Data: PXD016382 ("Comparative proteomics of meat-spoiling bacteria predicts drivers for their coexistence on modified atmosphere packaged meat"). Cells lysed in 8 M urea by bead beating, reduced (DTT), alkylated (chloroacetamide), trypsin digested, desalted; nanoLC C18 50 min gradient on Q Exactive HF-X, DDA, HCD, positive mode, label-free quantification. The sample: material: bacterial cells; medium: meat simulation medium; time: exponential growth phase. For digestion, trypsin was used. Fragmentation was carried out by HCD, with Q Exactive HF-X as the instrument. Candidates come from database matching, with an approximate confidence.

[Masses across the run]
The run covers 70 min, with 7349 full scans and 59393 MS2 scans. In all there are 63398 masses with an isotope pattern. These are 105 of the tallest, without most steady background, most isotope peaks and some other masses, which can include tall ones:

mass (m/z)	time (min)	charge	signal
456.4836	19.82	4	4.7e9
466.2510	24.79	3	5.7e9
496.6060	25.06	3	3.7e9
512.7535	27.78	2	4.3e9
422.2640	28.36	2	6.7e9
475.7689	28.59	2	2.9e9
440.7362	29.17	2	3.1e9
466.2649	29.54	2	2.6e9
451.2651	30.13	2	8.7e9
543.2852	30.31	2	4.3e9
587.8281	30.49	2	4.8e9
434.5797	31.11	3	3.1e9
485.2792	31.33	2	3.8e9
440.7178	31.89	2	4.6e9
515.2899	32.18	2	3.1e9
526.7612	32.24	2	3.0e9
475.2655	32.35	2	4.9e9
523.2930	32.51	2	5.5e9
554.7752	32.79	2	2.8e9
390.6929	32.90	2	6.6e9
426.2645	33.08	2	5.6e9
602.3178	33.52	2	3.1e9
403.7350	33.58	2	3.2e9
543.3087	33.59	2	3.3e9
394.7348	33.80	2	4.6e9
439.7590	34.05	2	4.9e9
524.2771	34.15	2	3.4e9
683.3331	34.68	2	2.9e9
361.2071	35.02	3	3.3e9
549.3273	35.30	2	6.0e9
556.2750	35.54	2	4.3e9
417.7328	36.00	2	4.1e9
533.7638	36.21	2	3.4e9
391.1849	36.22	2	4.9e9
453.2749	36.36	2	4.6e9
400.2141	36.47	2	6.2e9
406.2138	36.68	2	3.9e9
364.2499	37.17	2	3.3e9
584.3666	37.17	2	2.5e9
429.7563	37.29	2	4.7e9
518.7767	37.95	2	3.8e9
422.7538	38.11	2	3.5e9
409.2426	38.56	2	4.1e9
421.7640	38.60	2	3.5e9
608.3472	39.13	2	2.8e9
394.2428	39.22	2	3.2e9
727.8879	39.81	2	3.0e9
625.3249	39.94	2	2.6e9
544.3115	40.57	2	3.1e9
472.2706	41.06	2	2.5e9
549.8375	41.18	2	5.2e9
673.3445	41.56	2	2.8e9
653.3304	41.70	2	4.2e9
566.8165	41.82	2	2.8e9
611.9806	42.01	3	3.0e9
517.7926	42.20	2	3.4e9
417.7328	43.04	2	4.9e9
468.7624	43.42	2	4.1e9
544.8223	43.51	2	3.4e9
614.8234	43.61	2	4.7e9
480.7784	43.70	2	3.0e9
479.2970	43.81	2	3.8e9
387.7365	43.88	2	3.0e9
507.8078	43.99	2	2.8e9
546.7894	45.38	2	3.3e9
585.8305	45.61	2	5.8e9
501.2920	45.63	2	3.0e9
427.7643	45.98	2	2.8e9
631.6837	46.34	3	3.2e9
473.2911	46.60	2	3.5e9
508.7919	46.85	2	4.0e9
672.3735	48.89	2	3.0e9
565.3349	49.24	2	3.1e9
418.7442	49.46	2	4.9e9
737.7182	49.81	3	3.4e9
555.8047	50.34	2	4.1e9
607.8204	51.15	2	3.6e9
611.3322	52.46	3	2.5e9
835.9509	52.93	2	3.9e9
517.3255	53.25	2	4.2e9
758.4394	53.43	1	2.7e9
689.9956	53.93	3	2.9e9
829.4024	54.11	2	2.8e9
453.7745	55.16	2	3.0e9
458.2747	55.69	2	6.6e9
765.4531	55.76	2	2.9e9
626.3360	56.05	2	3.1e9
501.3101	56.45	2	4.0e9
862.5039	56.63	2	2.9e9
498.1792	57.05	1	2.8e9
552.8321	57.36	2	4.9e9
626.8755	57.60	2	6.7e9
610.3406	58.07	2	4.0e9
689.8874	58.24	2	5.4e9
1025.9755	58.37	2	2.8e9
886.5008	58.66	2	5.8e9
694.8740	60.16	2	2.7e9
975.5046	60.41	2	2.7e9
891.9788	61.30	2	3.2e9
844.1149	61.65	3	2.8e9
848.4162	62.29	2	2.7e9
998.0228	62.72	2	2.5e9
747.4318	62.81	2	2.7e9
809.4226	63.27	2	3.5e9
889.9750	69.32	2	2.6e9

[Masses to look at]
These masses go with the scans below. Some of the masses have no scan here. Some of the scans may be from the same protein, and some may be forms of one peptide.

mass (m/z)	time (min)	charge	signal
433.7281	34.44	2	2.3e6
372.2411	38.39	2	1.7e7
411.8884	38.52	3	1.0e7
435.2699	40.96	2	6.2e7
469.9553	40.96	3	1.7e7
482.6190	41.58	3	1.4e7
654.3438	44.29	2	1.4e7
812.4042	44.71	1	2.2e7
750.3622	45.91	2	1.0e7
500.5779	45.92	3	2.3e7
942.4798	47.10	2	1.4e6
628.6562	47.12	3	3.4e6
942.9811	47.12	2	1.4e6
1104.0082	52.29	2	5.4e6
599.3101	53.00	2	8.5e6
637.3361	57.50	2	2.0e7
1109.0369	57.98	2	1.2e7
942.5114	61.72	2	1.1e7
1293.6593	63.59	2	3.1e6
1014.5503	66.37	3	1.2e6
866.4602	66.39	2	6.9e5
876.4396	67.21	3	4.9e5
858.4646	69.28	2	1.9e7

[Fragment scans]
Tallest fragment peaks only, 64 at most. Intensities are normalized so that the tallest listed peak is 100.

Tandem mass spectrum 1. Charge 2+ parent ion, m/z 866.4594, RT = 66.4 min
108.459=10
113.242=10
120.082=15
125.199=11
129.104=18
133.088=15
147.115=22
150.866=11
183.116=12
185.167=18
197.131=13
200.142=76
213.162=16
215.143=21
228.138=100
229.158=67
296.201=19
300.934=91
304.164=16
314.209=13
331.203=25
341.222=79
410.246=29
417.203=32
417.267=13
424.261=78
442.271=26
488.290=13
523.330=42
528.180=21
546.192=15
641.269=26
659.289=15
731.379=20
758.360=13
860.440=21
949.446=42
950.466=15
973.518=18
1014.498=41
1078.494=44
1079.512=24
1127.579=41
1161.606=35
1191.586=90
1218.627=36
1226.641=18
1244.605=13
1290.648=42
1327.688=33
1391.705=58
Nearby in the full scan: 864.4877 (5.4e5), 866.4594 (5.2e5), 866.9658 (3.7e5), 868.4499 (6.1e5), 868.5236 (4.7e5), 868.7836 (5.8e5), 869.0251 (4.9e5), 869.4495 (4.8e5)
Fragment annotation: internal-VL-CO = 185.167; internal-LT-H2O = 197.131; a2 = 200.142; internal-VL = 213.162; internal-LT = 215.143; b2 = 228.138; internal-LTV-H2O = 296.201; y2 = 304.164; internal-LTV = 314.209; b3 = 341.222; b4-H2O = 424.261; b4 = 442.271; y4 = 488.290; b5-H2O = 523.330; y6 = 731.379; y8 = 949.446; y9-CH4SO = 1014.498; y9 = 1078.494; y10-CH4SO = 1127.579; y10 = 1191.586; b11-H2O = 1226.641; b11 = 1244.605; y11 = 1290.648; y12 = 1391.705
Hits: {"NLLTVLEM[Oxidation]ANEALER": "very high, 99%"}
From: DNA polymerase III PolC-type (polC, A0A9Q3SYX5)

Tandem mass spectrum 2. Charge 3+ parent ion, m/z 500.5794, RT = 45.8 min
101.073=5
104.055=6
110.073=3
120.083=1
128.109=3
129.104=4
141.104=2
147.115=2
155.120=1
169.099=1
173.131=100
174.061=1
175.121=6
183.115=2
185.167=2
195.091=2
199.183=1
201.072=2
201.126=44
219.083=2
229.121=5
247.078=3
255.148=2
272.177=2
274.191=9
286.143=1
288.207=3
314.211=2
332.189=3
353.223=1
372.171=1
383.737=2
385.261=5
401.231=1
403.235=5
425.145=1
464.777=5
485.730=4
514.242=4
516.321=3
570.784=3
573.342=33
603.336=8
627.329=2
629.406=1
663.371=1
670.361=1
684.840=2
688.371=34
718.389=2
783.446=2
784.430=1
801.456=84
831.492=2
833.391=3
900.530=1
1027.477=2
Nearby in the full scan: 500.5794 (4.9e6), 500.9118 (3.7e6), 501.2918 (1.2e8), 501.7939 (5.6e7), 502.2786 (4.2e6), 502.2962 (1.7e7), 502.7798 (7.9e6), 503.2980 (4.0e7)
Fragment annotation: immonium M = 104.055; immonium H = 110.073; y1 = 175.121; a2 = 219.083; b2 = 247.078; y2 = 274.191; y8(2+) = 485.730; y9(2+) = 514.242; y10(2+) = 570.784; y5 = 603.336; y11(2+) = 627.329; y12(2+) = 684.840; y7 = 833.391; y9 = 1027.477
Hits: {"MDILGHDDPTMVR": "high, 90%"}
From: DNA polymerase III PolC-type (polC, A0A9Q3SYX5)
Likely co-fragmented peptide: TVLDGIEVR (2+), giving b2 = 201.126; b3 = 314.211; y3 = 403.235; y4 = 516.321; y5 = 573.342; y6 = 688.371; y7 = 801.456; y8 = 900.530

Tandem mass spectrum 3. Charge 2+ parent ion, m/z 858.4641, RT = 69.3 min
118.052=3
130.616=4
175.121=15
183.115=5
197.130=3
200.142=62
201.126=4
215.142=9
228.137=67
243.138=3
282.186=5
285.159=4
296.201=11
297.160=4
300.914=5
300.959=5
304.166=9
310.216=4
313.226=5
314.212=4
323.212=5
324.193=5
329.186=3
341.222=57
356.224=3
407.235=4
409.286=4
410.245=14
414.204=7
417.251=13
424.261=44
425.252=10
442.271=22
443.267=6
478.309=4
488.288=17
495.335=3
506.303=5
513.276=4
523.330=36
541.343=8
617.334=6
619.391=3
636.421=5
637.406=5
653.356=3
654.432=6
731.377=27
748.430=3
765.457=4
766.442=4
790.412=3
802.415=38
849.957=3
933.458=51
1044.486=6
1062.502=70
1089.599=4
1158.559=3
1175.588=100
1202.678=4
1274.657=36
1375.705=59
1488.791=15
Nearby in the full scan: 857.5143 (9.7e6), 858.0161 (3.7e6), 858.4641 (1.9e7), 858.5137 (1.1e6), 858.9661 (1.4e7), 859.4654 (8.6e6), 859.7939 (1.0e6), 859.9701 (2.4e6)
Against scan 1, this peptide measures about 15.99 Da lighter. The peaks in common include scan 1's b2, b3, b4, y2, y4 and y6. Moved by the same mass: that scan's y8 to 933.458, y9 to 1062.502, y10 to 1175.588, y11 to 1274.657, y12 to 1375.705.
Fragment annotation: y1 = 175.121; internal-TV-H2O = 183.115; internal-LT-H2O = 197.130; a2 = 200.142; internal-TV = 201.126; internal-LT = 215.142; b2 = 228.137; internal-LE = 243.138; internal-LTV-H2O = 296.201; y2 = 304.166; a3 = 313.226; internal-LTV = 314.212; b3-H2O = 323.212; b3-NH3 = 324.193; b3 = 341.222; y3 = 417.251; b4-H2O = 424.261; b4 = 442.271; y4 = 488.288; b5-H2O = 523.330; b5 = 541.343; y5 = 617.334; b6-H2O = 636.421; b6-NH3 = 637.406; b6 = 654.432; y6 = 731.377; b7-H2O = 765.457; b7-NH3 = 766.442; y7 = 802.415; precursor-NH3(2+) = 849.957; y8 = 933.458; y9-H2O = 1044.486; y9 = 1062.502; y10-NH3 = 1158.559; y10 = 1175.588; y11 = 1274.657; y12 = 1375.705; y13 = 1488.791
Hits: {"NLLTVLEMANEALER": "very high, 99%"}
From: DNA polymerase III PolC-type (polC, A0A9Q3SYX5)

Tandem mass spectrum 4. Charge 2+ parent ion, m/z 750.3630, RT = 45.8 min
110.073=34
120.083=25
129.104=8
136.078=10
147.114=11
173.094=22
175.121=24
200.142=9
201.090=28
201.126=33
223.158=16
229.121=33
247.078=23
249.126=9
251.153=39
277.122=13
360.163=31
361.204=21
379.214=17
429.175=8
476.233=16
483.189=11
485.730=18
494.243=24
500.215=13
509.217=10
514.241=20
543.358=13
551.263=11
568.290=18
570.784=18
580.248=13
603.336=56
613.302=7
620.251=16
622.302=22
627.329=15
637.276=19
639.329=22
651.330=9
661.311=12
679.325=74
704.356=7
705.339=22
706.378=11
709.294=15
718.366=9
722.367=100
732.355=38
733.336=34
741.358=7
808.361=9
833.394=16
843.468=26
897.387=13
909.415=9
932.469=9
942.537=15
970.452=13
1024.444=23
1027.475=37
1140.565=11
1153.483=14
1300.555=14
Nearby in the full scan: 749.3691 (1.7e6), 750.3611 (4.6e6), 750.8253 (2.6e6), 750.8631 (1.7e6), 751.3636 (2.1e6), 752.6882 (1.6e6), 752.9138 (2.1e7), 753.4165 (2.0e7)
Same neutral mass as scan 2, in a different charge state and at about the same time. Shared peaks include scan 2's y1, y5, y7, y8(2+), y9, y9(2+), y10(2+) and y11(2+).
Fragment annotation: immonium H = 110.073; y1 = 175.121; b2 = 247.078; b3 = 360.163; y8(2+) = 485.730; y9(2+) = 514.241; y10(2+) = 570.784; y5 = 603.336; y11(2+) = 627.329; y6 = 718.366; precursor-H2O(2+) = 741.358; y7 = 833.394; b8 = 897.387; y8 = 970.452; y9 = 1027.475; y10 = 1140.565
Hits: {"MDILGHDDPTMVR": "very high, 99%"}
From: DNA polymerase III PolC-type (polC, A0A9Q3SYX5)

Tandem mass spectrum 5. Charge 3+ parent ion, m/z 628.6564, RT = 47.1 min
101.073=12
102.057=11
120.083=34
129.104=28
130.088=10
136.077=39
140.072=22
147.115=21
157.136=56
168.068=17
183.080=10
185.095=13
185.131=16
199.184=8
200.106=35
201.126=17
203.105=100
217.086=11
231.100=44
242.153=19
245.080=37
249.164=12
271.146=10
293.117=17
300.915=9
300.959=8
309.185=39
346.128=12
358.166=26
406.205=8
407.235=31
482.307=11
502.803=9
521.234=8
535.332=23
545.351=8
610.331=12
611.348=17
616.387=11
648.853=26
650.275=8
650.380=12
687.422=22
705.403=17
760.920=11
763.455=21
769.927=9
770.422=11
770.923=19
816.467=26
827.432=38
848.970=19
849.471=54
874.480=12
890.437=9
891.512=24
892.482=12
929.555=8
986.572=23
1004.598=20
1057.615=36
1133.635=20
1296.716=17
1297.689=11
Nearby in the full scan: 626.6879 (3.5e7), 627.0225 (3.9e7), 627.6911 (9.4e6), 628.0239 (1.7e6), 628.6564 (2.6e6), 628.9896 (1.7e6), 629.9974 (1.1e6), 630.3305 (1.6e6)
Fragment annotation: immonium Q = 101.073; immonium E = 102.057; y1-H2O = 129.104; y1-NH3 = 130.088; immonium Y = 136.077; y1 = 147.115; a2 = 203.105; b2 = 231.100; b3 = 346.128; internal-DEL = 358.166; internal-ELY = 406.205; y3 = 407.235; y8(2+) = 502.803; internal-DELY = 521.234; y4 = 535.332; y10(2+) = 648.853; y11(2+) = 705.403; y12-H2O(2+) = 760.920; y13(2+) = 827.432; y7-NH3 = 874.480; y7 = 891.512; y8-H2O = 986.572; y8 = 1004.598; y9 = 1133.635
Hits: {"TEDELYEIQLDKPYK": "very high, 99%"}
From: Flavodoxin (C122C_1456, A0ABM9V7K1)

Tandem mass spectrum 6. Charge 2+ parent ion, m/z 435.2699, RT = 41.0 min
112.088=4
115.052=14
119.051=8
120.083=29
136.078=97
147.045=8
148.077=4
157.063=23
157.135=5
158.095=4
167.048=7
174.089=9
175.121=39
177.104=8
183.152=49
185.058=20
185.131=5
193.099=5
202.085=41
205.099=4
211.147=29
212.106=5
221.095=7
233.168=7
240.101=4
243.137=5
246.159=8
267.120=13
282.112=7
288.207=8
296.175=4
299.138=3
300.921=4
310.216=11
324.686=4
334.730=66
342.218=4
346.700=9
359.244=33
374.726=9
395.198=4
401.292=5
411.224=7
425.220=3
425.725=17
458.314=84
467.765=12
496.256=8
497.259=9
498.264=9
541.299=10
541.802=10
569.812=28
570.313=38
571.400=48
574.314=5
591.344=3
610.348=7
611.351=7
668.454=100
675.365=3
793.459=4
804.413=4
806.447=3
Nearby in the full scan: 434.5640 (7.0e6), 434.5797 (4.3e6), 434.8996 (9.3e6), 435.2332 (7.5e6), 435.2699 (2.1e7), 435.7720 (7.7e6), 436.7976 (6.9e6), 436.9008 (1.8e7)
Fragment annotation: immonium R-NH3 = 112.088; internal-LA-CO = 157.135; y1-NH3 = 158.095; a2 = 174.089; y1 = 175.121; internal-PL-CO = 183.152; b2-NH3 = 185.058; internal-LA = 185.131; b2 = 202.085; internal-PL = 211.147; internal-NP = 212.106; y2 = 246.159; b3-NH3 = 282.112; b3 = 299.138; internal-PLV = 310.216; y6(2+) = 334.730; y3-NH3 = 342.218; y3 = 359.244; b4-NH3 = 395.198; y4 = 458.314; y5 = 571.400; y6 = 668.454
Hits: {"SNPLVLAR": "very high, 99%"}
From: Flavodoxin (C122C_1456, A0ABM9V7K1)

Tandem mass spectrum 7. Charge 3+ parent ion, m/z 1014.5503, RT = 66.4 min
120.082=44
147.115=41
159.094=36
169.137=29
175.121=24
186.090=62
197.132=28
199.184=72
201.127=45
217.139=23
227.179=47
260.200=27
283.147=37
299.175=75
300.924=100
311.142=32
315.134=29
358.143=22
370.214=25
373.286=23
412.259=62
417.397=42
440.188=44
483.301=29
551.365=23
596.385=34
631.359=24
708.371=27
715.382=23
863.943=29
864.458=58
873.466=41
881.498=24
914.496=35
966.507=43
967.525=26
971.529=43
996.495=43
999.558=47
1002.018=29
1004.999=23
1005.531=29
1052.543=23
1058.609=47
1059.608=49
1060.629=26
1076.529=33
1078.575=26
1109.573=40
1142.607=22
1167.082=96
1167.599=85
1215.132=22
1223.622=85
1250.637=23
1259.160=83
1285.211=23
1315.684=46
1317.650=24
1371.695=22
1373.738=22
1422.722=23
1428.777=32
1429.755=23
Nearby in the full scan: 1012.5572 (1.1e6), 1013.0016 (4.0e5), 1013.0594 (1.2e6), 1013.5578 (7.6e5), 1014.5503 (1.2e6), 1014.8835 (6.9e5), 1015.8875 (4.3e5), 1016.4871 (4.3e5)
Fragment annotation: immonium F = 120.082; immonium W = 159.094; y1 = 175.121; a2 = 199.184; b2 = 227.179; internal-LGQ = 299.175; internal-GQLA = 370.214; b4 = 412.259; b6 = 596.385; y5 = 631.359; y7-NH3 = 864.458; y16(2+) = 873.466; y7 = 881.498; y17(2+) = 966.507; y18(2+) = 1002.018; y19(2+) = 1052.543; y20(2+) = 1109.573; y21(2+) = 1167.082; y22-NH3(2+) = 1215.132; y22(2+) = 1223.622; y23-NH3(2+) = 1250.637; y23(2+) = 1259.160; y24(2+) = 1315.684; y12 = 1371.695
Hits: {"LLGQLAIDNTAWGFLGGFTGQHLQNTLR": "very high, 99%"}
From: Tagatose-6-phosphate kinase (pfkB, A0A9Q3XTM1)

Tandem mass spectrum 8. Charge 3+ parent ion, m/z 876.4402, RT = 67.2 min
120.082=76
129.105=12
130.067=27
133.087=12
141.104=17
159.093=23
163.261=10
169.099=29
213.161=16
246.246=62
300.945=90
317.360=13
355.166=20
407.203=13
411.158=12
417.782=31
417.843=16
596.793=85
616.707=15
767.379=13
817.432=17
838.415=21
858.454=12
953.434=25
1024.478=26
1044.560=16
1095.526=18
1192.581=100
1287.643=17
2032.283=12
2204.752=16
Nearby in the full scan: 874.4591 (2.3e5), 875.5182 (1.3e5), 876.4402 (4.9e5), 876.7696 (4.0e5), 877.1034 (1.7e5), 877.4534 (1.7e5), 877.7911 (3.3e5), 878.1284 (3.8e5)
Fragment annotation: immonium F = 120.082; y1-H2O = 129.105; y2-NH3(2+) = 130.067; internal-PA-CO = 141.104; immonium W = 159.093; internal-PA = 169.099; internal-PAAD = 355.166; y3 = 407.203; y11(2+) = 596.793; y6 = 767.379; b7 = 817.432; y7 = 838.415; y8 = 953.434; y9 = 1024.478; b9 = 1044.560; y10 = 1095.526; y11 = 1192.581; b11 = 1287.643
Hits: {"DKIMTDLINWGFPAADAFNVMEK via the M+1 peak": "high, 90%"}
From: DNA polymerase III PolC-type (polC, A0A9Q3SYX5)

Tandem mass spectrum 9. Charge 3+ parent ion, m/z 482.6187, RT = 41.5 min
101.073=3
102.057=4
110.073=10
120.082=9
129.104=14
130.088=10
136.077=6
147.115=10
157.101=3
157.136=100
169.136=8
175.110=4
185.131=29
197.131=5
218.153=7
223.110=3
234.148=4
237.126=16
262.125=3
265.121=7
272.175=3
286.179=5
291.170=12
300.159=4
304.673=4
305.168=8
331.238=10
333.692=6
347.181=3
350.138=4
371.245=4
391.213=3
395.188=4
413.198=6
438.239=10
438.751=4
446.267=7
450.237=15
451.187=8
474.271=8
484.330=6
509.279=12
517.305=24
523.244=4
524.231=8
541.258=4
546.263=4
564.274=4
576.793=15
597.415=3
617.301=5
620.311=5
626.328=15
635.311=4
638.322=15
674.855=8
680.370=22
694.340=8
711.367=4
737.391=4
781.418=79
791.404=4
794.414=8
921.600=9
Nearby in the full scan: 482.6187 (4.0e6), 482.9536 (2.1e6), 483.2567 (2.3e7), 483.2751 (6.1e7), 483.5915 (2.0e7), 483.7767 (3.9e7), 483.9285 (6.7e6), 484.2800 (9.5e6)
Fragment annotation: immonium Q = 101.073; immonium H = 110.073; a2 = 175.110; y2 = 272.175; y3 = 371.245; y4 = 484.330; y5 = 597.415; y9 = 921.600
Hits: {"TTGQHPGGILIVPR": "high, 90%"}
From: DNA polymerase III PolC-type (polC, A0A9Q3SYX5)
Likely co-fragmented peptide: QFHQIGVEAFGSK (3+), giving y1 = 147.115; y2 = 234.148; y3 = 291.170; b3 = 413.198; y4 = 438.239; y5 = 509.279; b4 = 541.258; y6 = 638.322; b6 = 711.367; y7 = 737.391; y8 = 794.414

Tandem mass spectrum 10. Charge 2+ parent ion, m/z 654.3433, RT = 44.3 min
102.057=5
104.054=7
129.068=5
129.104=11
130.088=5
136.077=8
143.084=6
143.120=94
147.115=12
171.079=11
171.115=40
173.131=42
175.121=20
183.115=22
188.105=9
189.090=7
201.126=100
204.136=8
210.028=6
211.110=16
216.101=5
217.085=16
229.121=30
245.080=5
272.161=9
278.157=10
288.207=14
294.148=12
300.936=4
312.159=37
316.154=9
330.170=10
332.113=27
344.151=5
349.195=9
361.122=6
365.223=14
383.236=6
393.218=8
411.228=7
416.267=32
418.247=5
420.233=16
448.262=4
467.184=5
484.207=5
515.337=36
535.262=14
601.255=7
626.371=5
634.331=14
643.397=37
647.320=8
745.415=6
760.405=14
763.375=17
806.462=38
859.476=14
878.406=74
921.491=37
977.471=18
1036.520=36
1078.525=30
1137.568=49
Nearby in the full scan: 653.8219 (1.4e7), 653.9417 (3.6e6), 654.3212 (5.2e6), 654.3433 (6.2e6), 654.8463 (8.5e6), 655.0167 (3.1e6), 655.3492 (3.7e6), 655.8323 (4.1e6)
Fragment annotation: immonium Y = 136.077; a2 = 143.120; b2 = 171.115; y1 = 175.121; b3 = 272.161; y2 = 288.207; internal-ITD-H2O = 312.159; internal-ITD = 330.170; internal-TDD = 332.113; y3 = 416.267; b5-H2O = 484.207; y4 = 515.337; y5-NH3 = 626.371; y5 = 643.397; y6 = 806.462; y7 = 921.491; y8 = 1036.520; y9 = 1137.568
Hits: {"GITDDYQVQLR": "very high, 99%"}
From: DNA polymerase III PolC-type (polC, A0A9Q3SYX5)

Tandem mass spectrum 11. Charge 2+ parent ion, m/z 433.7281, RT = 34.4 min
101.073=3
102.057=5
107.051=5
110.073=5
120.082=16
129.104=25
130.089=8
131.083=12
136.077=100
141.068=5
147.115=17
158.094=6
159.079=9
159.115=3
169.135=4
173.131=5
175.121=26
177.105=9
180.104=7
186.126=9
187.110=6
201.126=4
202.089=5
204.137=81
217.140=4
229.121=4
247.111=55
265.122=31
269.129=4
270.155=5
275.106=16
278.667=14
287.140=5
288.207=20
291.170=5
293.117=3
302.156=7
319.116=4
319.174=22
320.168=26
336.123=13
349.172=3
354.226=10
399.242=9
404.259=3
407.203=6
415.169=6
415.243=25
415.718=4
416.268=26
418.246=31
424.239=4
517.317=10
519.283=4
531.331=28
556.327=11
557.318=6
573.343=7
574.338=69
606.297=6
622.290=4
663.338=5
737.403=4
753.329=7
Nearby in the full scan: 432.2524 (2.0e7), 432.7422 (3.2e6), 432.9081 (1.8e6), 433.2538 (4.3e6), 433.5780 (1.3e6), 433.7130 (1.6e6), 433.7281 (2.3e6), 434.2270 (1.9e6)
Fragment annotation: immonium Y = 136.077; y1-NH3 = 158.094; y1 = 175.121; y3 = 319.174; b3 = 336.123; y4 = 418.246; y5 = 531.331
Hits: {"DGYLVGSR": "very high, 98%"}
From: DNA polymerase III PolC-type (polC, A0A9Q3SYX5)

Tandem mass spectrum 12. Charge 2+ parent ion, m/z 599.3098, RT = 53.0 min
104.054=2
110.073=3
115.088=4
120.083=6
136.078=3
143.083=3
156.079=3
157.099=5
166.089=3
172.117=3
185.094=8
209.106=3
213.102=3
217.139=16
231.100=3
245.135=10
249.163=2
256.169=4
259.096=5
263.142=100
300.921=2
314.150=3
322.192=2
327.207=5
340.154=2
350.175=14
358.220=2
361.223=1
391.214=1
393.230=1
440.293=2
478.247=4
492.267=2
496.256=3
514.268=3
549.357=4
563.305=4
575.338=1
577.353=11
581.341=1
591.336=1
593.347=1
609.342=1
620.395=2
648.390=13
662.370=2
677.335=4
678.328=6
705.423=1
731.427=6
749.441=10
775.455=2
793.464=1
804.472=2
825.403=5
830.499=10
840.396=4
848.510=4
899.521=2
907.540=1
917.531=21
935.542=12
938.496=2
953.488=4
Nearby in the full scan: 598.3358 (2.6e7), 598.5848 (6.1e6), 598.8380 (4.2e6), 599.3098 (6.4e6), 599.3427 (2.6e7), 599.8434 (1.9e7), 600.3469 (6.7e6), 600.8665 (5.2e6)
Fragment annotation: immonium M = 104.054; immonium H = 110.073; immonium Y = 136.078; y1 = 156.079; y2 = 213.102; a2 = 217.139; b2 = 245.135; y3 = 314.150; b3 = 358.220; y5-H2O = 496.256; y5 = 514.268; y6 = 677.335; y7 = 840.396; y8 = 953.488
Hits: {"MIIYYSLTGH": "high, 95%"}
From: Flavodoxin (C122C_1456, A0ABM9V7K1)

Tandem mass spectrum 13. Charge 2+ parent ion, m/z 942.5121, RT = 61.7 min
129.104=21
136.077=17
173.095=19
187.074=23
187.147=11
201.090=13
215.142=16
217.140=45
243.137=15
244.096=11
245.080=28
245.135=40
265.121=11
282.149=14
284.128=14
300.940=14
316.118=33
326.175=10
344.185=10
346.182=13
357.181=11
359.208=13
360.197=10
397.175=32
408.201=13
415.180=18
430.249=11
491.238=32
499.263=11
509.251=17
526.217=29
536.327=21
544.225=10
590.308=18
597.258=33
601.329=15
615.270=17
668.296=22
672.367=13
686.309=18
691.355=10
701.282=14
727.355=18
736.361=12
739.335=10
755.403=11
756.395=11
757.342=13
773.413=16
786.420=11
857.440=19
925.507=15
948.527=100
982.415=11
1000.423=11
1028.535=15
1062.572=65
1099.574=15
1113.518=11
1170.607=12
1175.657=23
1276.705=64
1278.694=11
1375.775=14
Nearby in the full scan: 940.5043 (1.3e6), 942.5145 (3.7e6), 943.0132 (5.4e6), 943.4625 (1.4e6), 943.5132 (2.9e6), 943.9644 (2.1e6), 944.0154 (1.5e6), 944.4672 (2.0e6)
Fragment annotation: immonium Y = 136.077; a2 = 217.140; b2 = 245.135; b3 = 408.201; b4-H2O = 491.238; b4 = 509.251; y4 = 536.327; b5-H2O = 590.308; b6-H2O = 691.355; y8 = 948.527; y9 = 1062.572; y10 = 1175.657; y11 = 1276.705; y12 = 1375.775
Hits: {"MIYTVTLNPSLDFITR": "very high, 99%"}
From: Tagatose-6-phosphate kinase (pfkB, A0A9Q3XTM1)

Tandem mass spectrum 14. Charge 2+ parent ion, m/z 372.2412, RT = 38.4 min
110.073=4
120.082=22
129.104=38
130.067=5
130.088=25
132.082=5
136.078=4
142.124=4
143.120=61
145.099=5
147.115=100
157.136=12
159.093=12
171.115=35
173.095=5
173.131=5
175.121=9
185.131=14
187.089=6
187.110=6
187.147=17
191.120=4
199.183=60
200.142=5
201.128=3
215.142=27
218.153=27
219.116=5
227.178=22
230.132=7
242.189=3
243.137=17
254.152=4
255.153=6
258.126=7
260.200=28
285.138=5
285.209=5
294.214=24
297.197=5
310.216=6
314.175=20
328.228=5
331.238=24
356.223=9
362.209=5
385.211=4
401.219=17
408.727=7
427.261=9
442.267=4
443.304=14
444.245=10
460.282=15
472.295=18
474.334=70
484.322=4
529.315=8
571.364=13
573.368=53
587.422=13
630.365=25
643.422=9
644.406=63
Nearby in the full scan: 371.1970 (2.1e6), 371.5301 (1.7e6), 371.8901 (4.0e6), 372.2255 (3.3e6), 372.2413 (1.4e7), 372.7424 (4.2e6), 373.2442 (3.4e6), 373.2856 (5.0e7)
Fragment annotation: y1-H2O = 129.104; y1-NH3 = 130.088; a2 = 143.120; y1 = 147.115; b2 = 171.115; y2-H2O = 200.142; y2-NH3 = 201.128; y2 = 218.153; internal-ALE = 314.175; y3 = 331.238; internal-LEI = 356.223; internal-ALEI = 427.261; y4-H2O = 442.267; y4 = 460.282; y5 = 573.368; y6 = 644.406
Hits: {"VALEIAK": "very high, 99%"}
From: Flavodoxin (C122C_1456, A0ABM9V7K1)

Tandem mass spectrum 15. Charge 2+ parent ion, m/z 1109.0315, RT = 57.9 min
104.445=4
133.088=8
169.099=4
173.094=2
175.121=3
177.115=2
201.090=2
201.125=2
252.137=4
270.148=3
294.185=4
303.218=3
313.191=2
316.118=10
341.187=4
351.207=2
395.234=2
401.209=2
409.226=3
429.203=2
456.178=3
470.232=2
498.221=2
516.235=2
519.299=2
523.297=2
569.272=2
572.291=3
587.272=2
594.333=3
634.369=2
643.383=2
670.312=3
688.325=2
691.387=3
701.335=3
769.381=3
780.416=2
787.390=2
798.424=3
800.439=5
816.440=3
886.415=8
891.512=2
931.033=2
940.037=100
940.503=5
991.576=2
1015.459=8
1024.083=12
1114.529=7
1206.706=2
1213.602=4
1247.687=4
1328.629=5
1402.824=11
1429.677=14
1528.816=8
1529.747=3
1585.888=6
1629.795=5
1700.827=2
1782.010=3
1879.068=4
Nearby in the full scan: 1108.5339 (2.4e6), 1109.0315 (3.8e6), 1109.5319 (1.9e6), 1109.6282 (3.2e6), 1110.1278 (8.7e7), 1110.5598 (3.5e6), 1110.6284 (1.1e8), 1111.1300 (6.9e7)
Fragment annotation: nothing assigned
Hits: no reliable match

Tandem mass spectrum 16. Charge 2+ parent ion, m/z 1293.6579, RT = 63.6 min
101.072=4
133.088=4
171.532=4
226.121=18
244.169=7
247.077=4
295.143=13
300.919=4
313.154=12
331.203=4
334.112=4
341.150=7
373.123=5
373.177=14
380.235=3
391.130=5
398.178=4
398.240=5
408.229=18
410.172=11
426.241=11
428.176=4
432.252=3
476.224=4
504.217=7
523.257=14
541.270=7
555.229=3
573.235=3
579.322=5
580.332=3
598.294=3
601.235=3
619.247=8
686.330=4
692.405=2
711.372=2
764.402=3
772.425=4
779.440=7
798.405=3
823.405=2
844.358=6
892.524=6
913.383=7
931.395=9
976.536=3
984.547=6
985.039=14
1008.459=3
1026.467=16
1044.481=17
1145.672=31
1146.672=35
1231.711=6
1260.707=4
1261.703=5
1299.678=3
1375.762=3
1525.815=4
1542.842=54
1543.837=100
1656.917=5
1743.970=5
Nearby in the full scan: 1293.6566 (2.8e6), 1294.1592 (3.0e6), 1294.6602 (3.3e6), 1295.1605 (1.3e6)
Fragment annotation: immonium Q = 101.072; y2 = 244.169; b2 = 247.077; internal-PQS-H2O = 295.143; internal-PQS = 313.154; y3 = 331.203; b3 = 334.112; internal-DPQ = 341.150; b4-H2O = 373.123; internal-SGID = 373.177; b4 = 391.130; internal-PQSI = 426.241; y4 = 432.252; a5 = 476.224; b5 = 504.217; y5 = 579.322; b6-H2O = 601.235; b6 = 619.247; y6 = 692.405; y7 = 779.440; b8 = 844.358; y8 = 892.524; b9-H2O = 913.383; b9 = 931.395; y19(2+) = 984.547; b10-H2O = 1026.467; b10 = 1044.481; y11 = 1145.672; y11 iso1 = 1146.672; y12 = 1260.707; y12 iso1 = 1261.703; y15-NH3 = 1525.815; y15 = 1542.842; y15 iso1 = 1543.837
Hits: {"DMSGIDPQSIPANDPGVLSLFTSPK": "very high, 99%"}
From: DNA polymerase III PolC-type (polC, A0A9Q3SYX5)

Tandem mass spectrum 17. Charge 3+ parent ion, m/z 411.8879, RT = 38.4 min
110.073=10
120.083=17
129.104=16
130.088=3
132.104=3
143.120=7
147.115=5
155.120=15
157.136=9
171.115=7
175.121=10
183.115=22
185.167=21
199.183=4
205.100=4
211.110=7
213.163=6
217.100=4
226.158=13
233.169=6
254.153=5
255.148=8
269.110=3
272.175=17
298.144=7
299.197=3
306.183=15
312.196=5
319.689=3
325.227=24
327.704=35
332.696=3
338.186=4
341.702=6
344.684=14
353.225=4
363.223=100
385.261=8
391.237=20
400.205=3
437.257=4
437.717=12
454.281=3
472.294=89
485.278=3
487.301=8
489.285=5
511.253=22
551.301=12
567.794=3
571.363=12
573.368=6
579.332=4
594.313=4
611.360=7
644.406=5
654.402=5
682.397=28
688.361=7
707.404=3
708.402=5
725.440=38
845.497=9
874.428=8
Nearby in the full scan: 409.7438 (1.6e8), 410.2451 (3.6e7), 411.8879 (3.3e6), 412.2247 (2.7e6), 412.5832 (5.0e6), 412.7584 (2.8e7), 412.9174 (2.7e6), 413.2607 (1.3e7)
Fragment annotation: immonium H = 110.073; immonium F = 120.083; y1 = 175.121; a2 = 185.167; b2 = 213.163; y2 = 338.186; y5(2+) = 344.684; y6-H2O(2+) = 400.205; y3 = 437.257; y7(2+) = 437.717; y8(2+) = 511.253; y4 = 551.301; y9(2+) = 567.794; y5 = 688.361; y7 = 874.428
Hits: {"VLFGEHNVYR": "very high, 99%"}
From: DNA polymerase III PolC-type (polC, A0A9Q3SYX5)

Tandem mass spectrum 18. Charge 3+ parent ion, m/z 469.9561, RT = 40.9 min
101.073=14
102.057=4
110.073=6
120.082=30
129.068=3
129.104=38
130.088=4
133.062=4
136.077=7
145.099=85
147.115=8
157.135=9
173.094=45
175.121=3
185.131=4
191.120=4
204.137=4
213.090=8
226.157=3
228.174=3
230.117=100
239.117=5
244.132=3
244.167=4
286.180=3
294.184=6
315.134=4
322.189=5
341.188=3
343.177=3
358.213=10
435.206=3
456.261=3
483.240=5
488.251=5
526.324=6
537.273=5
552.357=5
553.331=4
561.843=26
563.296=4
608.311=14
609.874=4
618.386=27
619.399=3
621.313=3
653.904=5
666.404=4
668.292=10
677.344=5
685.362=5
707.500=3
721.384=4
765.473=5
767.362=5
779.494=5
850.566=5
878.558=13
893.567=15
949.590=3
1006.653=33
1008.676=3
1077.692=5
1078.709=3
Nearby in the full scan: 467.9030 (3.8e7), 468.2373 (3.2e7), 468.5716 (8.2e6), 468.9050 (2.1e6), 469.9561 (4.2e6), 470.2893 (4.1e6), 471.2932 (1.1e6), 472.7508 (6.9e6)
Fragment annotation: y1 = 133.062; a2 = 145.099; internal-AL-CO = 157.135; b2 = 173.094; internal-AL = 185.131; y2-NH3 = 213.090; internal-KP = 226.157; internal-VK = 228.174; y2 = 230.117; b3 = 286.180; y3-NH3 = 341.188; internal-ADR = 343.177; y3 = 358.213; internal-LADR = 456.261; y9(2+) = 526.324; y10(2+) = 561.843; y11-NH3(2+) = 609.874; y11(2+) = 618.386; y12(2+) = 653.904
Hits: {"TALADRPLLVKPN": "very high, 99%"}
From: Tagatose-6-phosphate kinase (pfkB, A0A9Q3XTM1)

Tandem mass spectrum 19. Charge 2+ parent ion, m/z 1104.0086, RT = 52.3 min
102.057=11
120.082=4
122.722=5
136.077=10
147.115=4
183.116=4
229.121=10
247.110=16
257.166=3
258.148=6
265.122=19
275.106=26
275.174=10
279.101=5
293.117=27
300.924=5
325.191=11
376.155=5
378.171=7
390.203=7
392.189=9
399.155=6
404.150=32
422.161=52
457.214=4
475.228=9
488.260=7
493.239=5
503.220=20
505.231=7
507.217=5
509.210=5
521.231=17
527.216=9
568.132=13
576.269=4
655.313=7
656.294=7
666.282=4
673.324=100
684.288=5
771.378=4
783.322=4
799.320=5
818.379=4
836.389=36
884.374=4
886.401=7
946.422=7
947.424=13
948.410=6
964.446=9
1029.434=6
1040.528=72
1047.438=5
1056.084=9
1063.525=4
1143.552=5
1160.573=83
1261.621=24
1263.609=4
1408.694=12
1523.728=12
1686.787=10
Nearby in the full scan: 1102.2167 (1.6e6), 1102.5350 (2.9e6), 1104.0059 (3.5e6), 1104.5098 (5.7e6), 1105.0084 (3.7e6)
Fragment annotation: a1 = 102.057; immonium F = 120.082; immonium Y = 136.077; y1 = 147.115; internal-EV = 229.121; y2-H2O = 257.166; y2-NH3 = 258.148; a2 = 265.122; b2-H2O = 275.106; y2 = 275.174; internal-YD = 279.101; b2 = 293.117; internal-PVQ = 325.191; internal-VYD = 378.171; y3 = 390.203; internal-YEV = 392.189; internal-PADD = 399.155; b3-H2O = 404.150; b3 = 422.161; internal-PVQY = 488.260; a4 = 493.239; b4-H2O = 503.220; y4 = 505.231; internal-EVYD = 507.217; b4 = 521.231; internal-YDFT = 527.216; y5 = 576.269; y6-H2O = 655.313; y6-NH3 = 656.294; b5-H2O = 666.282; y6 = 673.324; b6 = 799.320; y7-H2O = 818.379; y7 = 836.389; y8-NH3 = 947.424; y8 = 964.446; b8-H2O = 1029.434; b8 = 1047.438; y9 = 1063.525; y10-NH3 = 1143.552; y10 = 1160.573; y11 = 1261.621; y12 = 1408.694; y13 = 1523.728; y14 = 1686.787
Hits: {"EYEVYDFTPVQYPADDQK": "very high, 99%"}
From: DNA polymerase III PolC-type (polC, A0A9Q3SYX5)

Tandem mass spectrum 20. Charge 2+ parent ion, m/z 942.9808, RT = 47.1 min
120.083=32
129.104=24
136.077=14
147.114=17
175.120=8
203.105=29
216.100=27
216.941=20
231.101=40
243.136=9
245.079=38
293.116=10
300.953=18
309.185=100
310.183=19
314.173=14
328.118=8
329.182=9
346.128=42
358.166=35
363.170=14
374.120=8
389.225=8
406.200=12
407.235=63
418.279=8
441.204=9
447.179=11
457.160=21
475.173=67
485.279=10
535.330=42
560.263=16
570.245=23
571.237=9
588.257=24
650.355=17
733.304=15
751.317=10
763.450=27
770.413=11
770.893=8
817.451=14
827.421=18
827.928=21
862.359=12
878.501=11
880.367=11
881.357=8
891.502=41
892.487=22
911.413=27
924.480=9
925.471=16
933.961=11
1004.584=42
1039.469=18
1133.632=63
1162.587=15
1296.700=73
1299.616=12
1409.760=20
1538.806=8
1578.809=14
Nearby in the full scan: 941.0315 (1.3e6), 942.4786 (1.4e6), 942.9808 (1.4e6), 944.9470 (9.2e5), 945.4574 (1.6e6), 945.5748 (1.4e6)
Fragment annotation: y1-H2O = 129.104; immonium Y = 136.077; y1 = 147.114; a2 = 203.105; b2 = 231.101; internal-EL = 243.136; internal-ED = 245.079; internal-YE = 293.116; y2 = 310.183; b3-H2O = 328.118; b3 = 346.128; internal-DEL = 358.166; y3-H2O = 389.225; internal-ELY = 406.200; y3 = 407.235; a4 = 447.179; b4-H2O = 457.160; b4 = 475.173; internal-QLDK = 485.279; y4 = 535.330; a5 = 560.263; b5-H2O = 570.245; b5 = 588.257; y5 = 650.355; b6-H2O = 733.304; b6 = 751.317; y6 = 763.450; y13(2+) = 827.421; y13(2+) iso1 = 827.928; b7-H2O = 862.359; b7 = 880.367; y7 = 891.502; precursor-NH3(2+) = 933.961; y8 = 1004.584; y9 = 1133.632; y10 = 1296.700; y11 = 1409.760; y12 = 1538.806
Hits: {"TEDELYEIQLDKPYK via the M+1 peak": "very high, 99%"}
From: Flavodoxin (C122C_1456, A0ABM9V7K1)

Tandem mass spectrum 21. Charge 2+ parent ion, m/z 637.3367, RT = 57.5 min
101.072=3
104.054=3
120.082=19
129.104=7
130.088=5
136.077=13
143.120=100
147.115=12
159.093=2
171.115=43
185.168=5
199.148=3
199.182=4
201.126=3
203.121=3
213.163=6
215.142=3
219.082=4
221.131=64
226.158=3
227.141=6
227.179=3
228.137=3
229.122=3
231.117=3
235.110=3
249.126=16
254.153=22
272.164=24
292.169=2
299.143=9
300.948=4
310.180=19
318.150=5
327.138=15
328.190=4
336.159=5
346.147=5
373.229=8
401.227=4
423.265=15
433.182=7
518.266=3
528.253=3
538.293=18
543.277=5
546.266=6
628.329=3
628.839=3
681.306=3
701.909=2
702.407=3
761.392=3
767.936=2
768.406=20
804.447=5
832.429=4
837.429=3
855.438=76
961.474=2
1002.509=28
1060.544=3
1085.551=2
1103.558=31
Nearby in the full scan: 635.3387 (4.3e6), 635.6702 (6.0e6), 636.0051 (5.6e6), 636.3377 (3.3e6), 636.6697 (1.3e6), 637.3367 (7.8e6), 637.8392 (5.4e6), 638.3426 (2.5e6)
Fragment annotation: immonium M = 104.054; immonium F = 120.082; y1-H2O = 129.104; y1-NH3 = 130.088; immonium Y = 136.077; a2 = 143.120; y1 = 147.115; b2 = 171.115; internal-DL-CO = 201.126; internal-IT = 215.142; internal-SM = 219.082; internal-TF-CO = 221.131; internal-DL = 229.122; internal-MV = 231.117; internal-FS = 235.110; internal-TF = 249.126; b3-H2O = 254.153; b3 = 272.164; y2-H2O = 292.169; y2 = 310.180; internal-SMV = 318.150; internal-VDL = 328.190; internal-TFS = 336.159; internal-MVD = 346.147; b4-H2O = 401.227; y3 = 423.265; internal-SMVD = 433.182; y4 = 538.293; y9-H2O(2+) = 543.277; precursor-H2O(2+) = 628.329; y6 = 768.406; y7-H2O = 837.429; y7 = 855.438; y8 = 1002.509; y9-H2O = 1085.551; y9 = 1103.558
Hits: {"GITFSMVDLYK": "very high, 99%"}
From: DNA polymerase III PolC-type (polC, A0A9Q3SYX5)

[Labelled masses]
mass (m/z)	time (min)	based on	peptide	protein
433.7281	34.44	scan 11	DGYLVGSR	polC
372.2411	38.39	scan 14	VALEIAK	Flavodoxin (A0ABM9V7K1)
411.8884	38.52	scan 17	VLFGEHNVYR	polC
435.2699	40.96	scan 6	SNPLVLAR	Flavodoxin (A0ABM9V7K1)
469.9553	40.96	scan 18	TALADRPLLVKPN	pfkB
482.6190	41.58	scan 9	TTGQHPGGILIVPR	polC
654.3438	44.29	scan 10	GITDDYQVQLR	polC
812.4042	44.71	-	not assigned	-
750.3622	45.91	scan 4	MDILGHDDPTMVR	polC
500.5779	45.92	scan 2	MDILGHDDPTMVR	polC
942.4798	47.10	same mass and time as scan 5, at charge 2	TEDELYEIQLDKPYK	Flavodoxin (A0ABM9V7K1)
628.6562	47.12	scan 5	TEDELYEIQLDKPYK	Flavodoxin (A0ABM9V7K1)
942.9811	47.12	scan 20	TEDELYEIQLDKPYK via the M+1 peak	Flavodoxin (A0ABM9V7K1)
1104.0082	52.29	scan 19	EYEVYDFTPVQYPADDQK	polC
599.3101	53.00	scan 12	MIIYYSLTGH	Flavodoxin (A0ABM9V7K1)
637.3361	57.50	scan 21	GITFSMVDLYK	polC
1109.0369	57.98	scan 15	not assigned	-
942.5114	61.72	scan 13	MIYTVTLNPSLDFITR	pfkB
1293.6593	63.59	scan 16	DMSGIDPQSIPANDPGVLSLFTSPK	polC
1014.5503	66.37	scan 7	LLGQLAIDNTAWGFLGGFTGQHLQNTLR	pfkB
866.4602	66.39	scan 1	NLLTVLEM[Oxidation]ANEALER	polC
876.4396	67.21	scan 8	DKIMTDLINWGFPAADAFNVMEK via the M+1 peak	polC
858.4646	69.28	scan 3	NLLTVLEMANEALER	polC

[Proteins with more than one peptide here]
- Scans 1, 2, 3, 4, 8, 9, 10, 11, 16, 17, 19 and 21: 10 peptides of DNA polymerase III PolC-type (polC, A0A9Q3SYX5). These scans cover residues 876-883, 983-992, 1037-1068, 1088-1100, 1104-1128, 1205-1227, 1233-1243 and 1332-1357 of its 1437 residues.
- Scans 5, 6, 12, 14 and 20: 4 peptides of Flavodoxin (C122C_1456, A0ABM9V7K1). These scans cover residues 1-10, 14-20 and 22-44 of its 132 residues.
- Scans 7, 13 and 18: 3 peptides of Tagatose-6-phosphate kinase (pfkB, A0A9Q3XTM1). These scans cover residues 1-16, 45-72 and 169-181 of its 303 residues.